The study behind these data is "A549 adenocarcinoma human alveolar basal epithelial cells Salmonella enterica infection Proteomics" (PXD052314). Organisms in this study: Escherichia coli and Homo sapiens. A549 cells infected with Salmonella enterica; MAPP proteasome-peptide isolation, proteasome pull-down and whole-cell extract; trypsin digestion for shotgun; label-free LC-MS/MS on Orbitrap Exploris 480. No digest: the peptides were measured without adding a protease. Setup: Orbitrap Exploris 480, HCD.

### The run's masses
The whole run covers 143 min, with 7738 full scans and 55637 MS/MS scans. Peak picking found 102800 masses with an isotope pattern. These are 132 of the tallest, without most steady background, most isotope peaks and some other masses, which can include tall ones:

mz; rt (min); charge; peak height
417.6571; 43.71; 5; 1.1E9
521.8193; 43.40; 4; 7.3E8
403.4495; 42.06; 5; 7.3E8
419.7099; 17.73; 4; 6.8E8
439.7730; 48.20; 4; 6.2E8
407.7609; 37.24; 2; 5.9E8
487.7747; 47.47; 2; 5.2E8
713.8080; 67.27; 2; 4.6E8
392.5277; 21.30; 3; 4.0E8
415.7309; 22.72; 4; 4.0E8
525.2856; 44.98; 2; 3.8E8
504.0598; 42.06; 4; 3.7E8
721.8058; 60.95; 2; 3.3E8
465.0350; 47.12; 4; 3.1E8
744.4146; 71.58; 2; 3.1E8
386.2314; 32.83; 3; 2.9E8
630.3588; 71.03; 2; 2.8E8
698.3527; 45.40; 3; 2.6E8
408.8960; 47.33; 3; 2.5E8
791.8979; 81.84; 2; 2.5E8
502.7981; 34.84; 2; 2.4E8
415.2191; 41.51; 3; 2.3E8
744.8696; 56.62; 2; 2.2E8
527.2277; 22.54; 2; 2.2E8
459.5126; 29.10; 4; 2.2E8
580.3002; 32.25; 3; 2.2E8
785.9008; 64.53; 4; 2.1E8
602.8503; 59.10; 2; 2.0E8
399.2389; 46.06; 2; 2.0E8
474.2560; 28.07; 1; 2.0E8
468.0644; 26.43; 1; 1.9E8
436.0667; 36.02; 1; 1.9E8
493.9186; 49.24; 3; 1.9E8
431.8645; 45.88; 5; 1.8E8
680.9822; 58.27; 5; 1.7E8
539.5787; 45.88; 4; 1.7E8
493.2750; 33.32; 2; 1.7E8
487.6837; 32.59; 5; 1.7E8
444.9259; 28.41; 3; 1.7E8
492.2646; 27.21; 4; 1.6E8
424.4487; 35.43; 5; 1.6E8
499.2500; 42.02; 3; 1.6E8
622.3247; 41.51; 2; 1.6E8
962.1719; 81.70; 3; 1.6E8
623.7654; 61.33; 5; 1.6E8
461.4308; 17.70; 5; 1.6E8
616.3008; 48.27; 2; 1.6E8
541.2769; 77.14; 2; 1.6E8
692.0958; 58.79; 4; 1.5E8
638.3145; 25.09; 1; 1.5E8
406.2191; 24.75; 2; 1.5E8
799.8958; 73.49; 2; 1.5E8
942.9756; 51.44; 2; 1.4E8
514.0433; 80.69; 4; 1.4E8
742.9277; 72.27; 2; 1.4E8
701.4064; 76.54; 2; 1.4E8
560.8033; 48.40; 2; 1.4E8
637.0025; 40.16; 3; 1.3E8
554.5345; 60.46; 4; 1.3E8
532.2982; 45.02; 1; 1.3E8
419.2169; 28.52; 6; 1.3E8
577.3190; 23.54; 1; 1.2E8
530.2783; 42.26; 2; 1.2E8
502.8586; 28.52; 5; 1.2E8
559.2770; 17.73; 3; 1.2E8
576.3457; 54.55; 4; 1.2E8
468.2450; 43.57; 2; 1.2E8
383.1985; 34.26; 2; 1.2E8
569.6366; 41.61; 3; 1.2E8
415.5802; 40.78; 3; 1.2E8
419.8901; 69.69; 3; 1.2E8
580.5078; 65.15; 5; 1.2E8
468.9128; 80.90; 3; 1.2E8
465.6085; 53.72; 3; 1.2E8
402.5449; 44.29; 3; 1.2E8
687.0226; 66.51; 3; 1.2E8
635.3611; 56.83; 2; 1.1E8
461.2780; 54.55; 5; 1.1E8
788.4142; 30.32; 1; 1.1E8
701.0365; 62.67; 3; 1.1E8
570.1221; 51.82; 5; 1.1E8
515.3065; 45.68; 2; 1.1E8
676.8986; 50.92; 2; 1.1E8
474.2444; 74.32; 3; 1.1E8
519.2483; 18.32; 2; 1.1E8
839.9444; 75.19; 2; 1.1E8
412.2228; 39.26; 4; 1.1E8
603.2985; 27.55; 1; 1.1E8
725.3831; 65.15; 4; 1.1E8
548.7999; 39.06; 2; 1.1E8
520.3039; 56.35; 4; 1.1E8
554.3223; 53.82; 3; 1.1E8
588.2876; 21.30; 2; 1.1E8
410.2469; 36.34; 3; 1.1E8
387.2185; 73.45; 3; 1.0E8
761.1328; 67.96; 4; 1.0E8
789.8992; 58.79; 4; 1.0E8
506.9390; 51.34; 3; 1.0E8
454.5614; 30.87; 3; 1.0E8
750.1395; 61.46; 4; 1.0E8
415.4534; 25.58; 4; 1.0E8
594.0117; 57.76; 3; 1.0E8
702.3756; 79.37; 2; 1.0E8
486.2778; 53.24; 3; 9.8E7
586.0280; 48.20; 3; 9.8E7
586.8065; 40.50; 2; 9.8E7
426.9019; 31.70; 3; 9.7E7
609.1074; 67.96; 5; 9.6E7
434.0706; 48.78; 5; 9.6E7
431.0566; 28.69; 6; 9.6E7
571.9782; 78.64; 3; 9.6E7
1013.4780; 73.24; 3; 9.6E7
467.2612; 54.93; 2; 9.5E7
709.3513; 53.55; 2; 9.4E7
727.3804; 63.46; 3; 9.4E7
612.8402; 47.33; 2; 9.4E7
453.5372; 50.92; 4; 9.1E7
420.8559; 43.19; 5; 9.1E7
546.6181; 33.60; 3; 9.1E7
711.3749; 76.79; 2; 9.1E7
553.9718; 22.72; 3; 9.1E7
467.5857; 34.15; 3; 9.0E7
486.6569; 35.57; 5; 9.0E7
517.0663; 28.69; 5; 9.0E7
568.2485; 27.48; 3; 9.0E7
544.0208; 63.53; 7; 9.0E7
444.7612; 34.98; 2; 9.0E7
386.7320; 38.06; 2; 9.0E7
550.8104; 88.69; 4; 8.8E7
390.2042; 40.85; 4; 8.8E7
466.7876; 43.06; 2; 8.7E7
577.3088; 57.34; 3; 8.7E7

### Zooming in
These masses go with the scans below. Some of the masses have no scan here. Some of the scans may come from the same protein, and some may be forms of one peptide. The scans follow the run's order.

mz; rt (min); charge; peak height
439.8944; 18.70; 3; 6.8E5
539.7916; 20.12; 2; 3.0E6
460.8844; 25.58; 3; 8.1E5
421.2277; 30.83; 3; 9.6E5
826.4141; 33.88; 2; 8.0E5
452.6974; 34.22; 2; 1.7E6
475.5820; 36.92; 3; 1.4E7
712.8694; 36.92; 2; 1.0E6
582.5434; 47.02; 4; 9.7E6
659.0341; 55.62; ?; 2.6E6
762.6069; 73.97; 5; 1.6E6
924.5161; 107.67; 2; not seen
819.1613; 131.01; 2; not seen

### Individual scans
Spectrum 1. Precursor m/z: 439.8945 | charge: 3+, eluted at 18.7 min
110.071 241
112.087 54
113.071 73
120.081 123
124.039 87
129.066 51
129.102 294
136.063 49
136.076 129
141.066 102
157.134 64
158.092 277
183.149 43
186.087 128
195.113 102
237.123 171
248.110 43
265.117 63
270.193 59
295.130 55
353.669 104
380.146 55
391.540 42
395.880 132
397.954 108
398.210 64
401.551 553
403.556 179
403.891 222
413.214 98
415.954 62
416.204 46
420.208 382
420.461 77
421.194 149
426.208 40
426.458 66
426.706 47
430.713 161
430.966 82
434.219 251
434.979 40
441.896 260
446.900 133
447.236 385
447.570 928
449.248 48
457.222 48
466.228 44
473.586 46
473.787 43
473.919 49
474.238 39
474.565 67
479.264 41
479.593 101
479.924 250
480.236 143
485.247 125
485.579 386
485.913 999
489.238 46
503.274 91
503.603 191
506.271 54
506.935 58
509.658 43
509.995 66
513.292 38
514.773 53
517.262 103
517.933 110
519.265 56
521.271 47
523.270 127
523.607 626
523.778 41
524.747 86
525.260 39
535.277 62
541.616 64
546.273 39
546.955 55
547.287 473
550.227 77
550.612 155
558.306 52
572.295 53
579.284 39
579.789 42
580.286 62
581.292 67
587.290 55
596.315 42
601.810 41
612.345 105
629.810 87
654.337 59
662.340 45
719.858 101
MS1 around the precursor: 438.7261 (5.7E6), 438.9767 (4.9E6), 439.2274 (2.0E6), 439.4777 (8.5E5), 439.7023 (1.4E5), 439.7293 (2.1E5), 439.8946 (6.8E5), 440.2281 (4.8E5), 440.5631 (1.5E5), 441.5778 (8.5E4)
What each peak is: y3+ (421.194), y4+ (550.227), y5++ (353.669), y8++ (524.747), y9++ (581.292), b2+ (270.193), b5+ (612.345), b7++ (449.248), b8++ (514.773), precursor-NH3+++ (434.219), immonium R-NH3 (112.087)
Putative peptide: RIINDREMRD
Confidence: 0.90
Protein: ADP-ribosylation factor 6 (ARF6, P62330)

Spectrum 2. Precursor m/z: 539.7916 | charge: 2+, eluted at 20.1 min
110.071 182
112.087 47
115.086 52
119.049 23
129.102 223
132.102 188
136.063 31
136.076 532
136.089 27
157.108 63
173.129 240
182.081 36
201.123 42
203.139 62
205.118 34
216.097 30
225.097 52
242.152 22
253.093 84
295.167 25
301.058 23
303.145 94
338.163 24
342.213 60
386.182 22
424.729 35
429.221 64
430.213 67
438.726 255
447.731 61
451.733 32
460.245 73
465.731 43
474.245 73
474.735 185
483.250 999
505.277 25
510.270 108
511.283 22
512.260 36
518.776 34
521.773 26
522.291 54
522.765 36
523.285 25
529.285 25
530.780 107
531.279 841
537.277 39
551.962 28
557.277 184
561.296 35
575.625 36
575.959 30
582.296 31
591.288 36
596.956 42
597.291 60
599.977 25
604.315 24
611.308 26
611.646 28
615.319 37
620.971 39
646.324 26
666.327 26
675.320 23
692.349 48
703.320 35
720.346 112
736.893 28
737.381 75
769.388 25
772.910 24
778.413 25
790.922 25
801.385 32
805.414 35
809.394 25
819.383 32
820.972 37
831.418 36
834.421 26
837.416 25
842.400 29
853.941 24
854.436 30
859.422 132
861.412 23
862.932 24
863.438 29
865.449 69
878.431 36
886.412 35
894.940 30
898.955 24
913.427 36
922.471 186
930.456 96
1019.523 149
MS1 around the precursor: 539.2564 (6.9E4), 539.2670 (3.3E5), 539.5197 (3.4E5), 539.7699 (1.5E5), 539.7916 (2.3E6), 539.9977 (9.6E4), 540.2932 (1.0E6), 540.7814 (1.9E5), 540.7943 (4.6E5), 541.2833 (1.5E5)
What each peak is: no assignments
Putative peptide: unknown

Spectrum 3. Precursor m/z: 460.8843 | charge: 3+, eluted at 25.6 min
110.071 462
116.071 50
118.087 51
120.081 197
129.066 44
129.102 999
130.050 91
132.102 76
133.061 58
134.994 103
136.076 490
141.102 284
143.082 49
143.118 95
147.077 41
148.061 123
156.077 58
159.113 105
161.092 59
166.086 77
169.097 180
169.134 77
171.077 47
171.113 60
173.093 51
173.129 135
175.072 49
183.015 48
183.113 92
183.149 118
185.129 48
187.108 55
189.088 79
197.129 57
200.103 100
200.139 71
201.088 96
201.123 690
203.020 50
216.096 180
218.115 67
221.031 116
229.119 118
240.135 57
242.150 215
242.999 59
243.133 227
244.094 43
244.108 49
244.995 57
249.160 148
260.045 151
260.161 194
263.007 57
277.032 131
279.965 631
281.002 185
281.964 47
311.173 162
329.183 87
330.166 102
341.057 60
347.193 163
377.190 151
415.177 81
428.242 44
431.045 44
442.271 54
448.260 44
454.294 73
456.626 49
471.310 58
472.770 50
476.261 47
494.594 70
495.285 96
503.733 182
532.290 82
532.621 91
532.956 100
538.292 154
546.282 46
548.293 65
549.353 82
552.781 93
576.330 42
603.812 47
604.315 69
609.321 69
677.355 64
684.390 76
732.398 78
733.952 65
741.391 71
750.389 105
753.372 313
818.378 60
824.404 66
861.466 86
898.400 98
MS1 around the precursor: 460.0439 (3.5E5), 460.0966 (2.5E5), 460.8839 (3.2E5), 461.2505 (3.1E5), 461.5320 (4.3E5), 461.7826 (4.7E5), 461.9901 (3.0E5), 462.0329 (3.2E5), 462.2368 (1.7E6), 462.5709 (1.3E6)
What each peak is: no assignments
Putative peptide: not identified

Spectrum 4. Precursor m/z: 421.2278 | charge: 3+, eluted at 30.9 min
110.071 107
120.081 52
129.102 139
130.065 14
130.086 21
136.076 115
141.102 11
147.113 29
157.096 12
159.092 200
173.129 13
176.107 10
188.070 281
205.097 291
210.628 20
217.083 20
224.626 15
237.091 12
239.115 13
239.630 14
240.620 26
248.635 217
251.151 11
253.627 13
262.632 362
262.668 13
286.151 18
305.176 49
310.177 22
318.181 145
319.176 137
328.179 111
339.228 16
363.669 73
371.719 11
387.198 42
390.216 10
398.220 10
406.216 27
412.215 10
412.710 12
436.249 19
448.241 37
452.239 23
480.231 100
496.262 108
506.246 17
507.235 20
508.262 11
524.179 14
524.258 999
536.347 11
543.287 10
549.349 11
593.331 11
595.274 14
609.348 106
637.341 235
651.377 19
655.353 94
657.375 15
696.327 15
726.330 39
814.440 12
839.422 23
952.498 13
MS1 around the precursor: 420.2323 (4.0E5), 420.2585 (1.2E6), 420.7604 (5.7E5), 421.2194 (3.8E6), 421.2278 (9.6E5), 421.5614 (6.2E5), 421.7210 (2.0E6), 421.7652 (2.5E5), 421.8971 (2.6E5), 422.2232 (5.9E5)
What each peak is: y1+ (147.113), y2+ (310.177), y4+ (536.347), y5+ (651.377), y6+ (814.440), b4+ (448.241), b4++ (224.626), b6+ (726.330), b6++ (363.669), b7+ (839.422), b8+ (952.498), y1-H2O+ (129.102), y1-NH3+ (130.086), immonium H (110.071), immonium Y (136.076)
Putative peptide: RPGHYDILYK
Confidence: 0.90
Protein: Ubiquitin thioesterase OTUB1 (OTUB1, Q96FW1)

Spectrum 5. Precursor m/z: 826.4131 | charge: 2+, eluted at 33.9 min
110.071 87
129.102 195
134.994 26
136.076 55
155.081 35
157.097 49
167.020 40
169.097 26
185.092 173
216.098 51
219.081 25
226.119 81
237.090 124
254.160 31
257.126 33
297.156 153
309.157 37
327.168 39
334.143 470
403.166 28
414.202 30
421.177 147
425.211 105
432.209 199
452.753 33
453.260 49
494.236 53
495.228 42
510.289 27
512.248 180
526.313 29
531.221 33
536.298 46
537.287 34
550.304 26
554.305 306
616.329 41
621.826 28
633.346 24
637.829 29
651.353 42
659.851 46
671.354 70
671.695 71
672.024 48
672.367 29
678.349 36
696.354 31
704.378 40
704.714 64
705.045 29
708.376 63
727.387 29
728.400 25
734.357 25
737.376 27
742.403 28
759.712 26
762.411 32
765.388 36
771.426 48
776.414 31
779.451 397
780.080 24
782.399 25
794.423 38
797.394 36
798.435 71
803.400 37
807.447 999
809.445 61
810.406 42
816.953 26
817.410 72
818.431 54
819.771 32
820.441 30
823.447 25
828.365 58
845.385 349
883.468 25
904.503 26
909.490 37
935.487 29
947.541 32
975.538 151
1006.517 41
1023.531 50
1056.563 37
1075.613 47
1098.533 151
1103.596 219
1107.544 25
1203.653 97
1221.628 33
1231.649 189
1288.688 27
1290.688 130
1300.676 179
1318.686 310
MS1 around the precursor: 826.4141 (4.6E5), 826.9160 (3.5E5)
What each peak is: y2+ (237.090), y3+ (334.143), y4+ (421.177), y8+ (845.385), y11+ (1098.533), b2+ (254.160), b4+ (453.260), b5+ (554.305), b6+ (651.353), b7+ (708.376), b8+ (807.447), b9+ (904.503), b9++ (452.753), b10+ (975.538), b11+ (1103.596), b12+ (1231.649), b12++ (616.329), b13+ (1318.686), b13++ (659.851), y2-H2O+ (219.081), y4-H2O+ (403.166), y5-H2O+ (531.221), y8-NH3+ (828.365), b5-H2O+ (536.298), b5-NH3+ (537.287), b6-H2O+ (633.346), b13-H2O+ (1300.676), a5+ (526.313), a8+ (779.451), a10+ (947.541), a12+ (1203.653), a13+ (1290.688), precursor-H2O++ (817.410), internal GV-CO (129.102), internal PG (155.081), internal GV (157.097), internal PA (169.097), internal SP (185.092), internal QS (216.098), internal QQ (257.126), internal PAQ (297.156), internal ATPG (327.168), internal PAQQ (425.211), internal PAQQS (512.248)
Putative peptide: PRQATPGVPAQQSPSM
Confidence: 0.99
Protein: Lysine-specific histone demethylase 1A (KDM1A, O60341)

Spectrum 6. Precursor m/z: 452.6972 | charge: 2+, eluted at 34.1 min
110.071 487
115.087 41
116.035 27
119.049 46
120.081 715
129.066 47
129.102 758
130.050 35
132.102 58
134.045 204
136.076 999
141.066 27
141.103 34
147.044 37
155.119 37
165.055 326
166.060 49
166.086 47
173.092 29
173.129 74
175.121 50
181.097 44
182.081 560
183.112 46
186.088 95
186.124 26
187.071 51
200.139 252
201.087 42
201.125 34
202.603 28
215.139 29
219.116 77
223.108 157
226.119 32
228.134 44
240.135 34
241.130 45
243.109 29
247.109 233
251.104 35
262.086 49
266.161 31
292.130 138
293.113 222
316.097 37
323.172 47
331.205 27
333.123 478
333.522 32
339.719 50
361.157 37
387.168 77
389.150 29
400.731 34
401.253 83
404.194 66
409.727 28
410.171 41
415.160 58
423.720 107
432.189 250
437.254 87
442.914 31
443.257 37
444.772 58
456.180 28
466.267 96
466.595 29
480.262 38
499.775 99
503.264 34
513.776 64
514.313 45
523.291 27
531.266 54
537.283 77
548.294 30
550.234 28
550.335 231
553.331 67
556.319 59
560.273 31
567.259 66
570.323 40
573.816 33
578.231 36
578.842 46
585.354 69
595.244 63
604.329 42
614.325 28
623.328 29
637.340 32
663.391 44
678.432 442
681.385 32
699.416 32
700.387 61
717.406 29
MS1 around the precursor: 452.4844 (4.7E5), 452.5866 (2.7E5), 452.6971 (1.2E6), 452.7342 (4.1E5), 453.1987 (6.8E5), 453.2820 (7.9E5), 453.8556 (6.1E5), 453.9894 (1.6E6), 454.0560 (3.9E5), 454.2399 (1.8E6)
What each peak is: no assignments
Putative peptide: no peptide assigned

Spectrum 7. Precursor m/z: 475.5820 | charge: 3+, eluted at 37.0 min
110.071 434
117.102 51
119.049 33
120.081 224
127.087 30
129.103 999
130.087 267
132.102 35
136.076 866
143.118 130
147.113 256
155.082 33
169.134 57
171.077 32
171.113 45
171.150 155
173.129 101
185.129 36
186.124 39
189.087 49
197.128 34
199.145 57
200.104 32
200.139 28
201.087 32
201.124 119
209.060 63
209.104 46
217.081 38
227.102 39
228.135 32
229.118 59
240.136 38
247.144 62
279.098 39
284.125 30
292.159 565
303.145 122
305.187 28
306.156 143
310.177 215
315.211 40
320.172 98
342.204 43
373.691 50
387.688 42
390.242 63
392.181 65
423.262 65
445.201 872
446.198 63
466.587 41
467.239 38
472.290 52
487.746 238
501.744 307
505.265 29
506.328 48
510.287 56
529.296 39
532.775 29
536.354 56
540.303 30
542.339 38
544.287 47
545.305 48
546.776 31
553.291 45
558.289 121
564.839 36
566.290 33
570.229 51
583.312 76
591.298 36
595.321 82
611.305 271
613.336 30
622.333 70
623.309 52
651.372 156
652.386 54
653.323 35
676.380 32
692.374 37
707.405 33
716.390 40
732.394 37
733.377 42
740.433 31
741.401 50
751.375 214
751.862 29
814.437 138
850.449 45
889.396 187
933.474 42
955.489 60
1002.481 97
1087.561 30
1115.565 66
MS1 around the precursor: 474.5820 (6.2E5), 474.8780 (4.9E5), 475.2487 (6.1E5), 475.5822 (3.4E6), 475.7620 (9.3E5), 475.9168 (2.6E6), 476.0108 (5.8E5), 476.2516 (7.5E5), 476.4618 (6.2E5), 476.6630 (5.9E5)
Against scan 4, the neutral mass is about 163.06 Da heavier. The peaks in common include that scan's y1+, y2+, y5+ and y6+. Shifted by that mass, divided by the ion's charge: scan 4's b4+ to 611.305 (b5+ here), b4++ to 306.156 (b5++ here), b6+ to 889.396 (b7+ here), b6++ to 445.201 (b7++ here), b7+ to 1002.481 (b8+ here).
What each peak is: y1+ (147.113), y2+ (310.177), y3+ (423.262), y5+ (651.372), y6+ (814.437), y9++ (553.291), b2+ (320.172), b5+ (611.305), b5++ (306.156), b6++ (387.688), b7+ (889.396), b7++ (445.201), b8+ (1002.481), b8++ (501.744), b9+ (1115.565), b9++ (558.289), y1-H2O+ (129.103), y1-NH3+ (130.087), y9-H2O+ (1087.561), y9-H2O++ (544.287), y10-H2O++ (622.333), b2-NH3+ (303.145), a5+ (583.312), internal PG-CO (127.087), internal PG (155.082), internal DI-CO (201.124), internal DI (229.118), internal YD (279.098), internal DIL (342.204), internal ILY (390.242), internal YDI (392.181), internal YDIL (505.265), internal PGHYD (570.229), immonium H (110.071), immonium Y (136.076)
Putative peptide: YRPGHYDILYK
Confidence: 0.99
Protein: Ubiquitin thioesterase OTUB1 (OTUB1, Q96FW1)

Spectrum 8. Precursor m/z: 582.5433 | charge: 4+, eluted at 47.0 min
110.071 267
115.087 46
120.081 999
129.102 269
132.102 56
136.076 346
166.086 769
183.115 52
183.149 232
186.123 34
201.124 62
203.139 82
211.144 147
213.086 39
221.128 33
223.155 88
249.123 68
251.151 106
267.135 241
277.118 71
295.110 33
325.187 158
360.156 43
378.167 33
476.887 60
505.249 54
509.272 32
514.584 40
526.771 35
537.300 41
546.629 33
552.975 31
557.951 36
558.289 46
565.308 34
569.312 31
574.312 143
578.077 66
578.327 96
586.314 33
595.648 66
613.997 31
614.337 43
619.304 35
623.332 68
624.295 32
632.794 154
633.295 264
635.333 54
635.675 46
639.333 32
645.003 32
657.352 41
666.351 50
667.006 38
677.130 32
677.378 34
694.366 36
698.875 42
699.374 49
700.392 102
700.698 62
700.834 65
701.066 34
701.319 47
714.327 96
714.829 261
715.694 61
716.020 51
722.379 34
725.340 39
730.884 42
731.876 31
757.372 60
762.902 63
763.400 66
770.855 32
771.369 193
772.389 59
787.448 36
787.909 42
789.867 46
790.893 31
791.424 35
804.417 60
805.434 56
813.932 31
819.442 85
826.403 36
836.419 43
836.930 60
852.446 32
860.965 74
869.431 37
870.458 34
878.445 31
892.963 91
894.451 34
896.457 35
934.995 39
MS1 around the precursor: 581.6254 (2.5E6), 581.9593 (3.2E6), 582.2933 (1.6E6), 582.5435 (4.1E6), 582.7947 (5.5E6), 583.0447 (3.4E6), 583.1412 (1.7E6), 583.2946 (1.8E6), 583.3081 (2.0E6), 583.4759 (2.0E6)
What each peak is: no assignments
Putative peptide: unidentified

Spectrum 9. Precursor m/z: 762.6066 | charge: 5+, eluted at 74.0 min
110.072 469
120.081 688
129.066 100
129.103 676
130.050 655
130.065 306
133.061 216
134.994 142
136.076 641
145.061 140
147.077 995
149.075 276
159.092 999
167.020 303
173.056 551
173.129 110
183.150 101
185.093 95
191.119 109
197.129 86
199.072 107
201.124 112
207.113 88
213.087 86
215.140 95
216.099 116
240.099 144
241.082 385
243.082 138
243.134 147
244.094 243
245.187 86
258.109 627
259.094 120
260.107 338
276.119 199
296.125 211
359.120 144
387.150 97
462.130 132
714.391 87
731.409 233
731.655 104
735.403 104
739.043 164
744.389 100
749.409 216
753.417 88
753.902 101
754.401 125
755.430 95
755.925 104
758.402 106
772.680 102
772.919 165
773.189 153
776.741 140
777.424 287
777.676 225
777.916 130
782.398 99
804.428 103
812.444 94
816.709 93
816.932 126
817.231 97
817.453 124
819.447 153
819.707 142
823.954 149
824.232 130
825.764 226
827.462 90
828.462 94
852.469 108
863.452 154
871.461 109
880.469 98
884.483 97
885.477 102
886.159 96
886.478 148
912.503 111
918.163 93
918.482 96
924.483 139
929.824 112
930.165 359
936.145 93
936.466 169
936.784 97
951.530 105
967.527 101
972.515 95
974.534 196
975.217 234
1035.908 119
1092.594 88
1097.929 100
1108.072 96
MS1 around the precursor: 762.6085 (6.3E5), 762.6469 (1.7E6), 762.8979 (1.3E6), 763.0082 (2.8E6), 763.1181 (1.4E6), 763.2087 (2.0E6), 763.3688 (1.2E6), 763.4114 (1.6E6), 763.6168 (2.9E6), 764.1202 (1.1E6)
What each peak is: no assignments
Putative peptide: no peptide assigned

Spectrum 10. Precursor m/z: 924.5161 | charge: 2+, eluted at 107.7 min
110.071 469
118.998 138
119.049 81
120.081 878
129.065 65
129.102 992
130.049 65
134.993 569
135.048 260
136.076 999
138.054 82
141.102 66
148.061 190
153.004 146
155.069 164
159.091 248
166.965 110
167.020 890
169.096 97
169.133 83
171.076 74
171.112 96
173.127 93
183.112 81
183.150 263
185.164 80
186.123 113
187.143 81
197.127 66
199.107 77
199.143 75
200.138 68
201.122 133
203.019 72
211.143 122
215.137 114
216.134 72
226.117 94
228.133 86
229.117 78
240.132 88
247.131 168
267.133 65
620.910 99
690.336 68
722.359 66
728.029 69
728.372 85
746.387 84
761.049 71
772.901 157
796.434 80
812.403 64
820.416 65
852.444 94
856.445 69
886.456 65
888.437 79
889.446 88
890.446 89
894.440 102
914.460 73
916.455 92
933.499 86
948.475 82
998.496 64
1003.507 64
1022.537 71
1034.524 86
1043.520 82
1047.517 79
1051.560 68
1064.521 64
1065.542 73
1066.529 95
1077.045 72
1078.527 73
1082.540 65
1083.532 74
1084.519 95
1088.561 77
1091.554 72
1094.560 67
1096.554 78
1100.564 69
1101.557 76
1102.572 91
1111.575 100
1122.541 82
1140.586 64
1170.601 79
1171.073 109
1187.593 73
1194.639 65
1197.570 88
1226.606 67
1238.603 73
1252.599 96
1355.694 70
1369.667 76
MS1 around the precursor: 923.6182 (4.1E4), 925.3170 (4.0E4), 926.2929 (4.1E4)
What each peak is: no assignments
Putative peptide: none found

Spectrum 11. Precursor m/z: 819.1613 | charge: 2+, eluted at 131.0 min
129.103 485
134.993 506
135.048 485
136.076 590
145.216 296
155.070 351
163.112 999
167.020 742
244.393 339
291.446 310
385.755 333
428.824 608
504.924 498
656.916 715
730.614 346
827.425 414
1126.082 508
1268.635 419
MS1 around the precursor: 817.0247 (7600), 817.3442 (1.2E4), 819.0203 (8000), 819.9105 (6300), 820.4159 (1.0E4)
What each peak is: no assignments
Putative peptide: unassigned

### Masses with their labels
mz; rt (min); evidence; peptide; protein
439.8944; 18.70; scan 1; RIINDREMRD; ARF6
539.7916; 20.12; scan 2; no label; -
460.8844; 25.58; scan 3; no label; -
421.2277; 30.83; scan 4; RPGHYDILYK; OTUB1
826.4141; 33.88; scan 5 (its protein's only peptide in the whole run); PRQATPGVPAQQSPSM; KDM1A (rests on one peptide)
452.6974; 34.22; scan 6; no label; -
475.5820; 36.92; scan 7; YRPGHYDILYK; OTUB1
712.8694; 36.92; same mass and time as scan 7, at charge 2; YRPGHYDILYK; OTUB1
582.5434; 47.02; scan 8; no label; -
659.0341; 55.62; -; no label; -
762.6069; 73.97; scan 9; no label; -
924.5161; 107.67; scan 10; no label; -
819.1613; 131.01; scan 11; no label; -

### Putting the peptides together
- Scans 4 and 7: 2 peptides of Ubiquitin thioesterase OTUB1 (OTUB1, Q96FW1). These scans cover residues 261-271 of its 271 residues.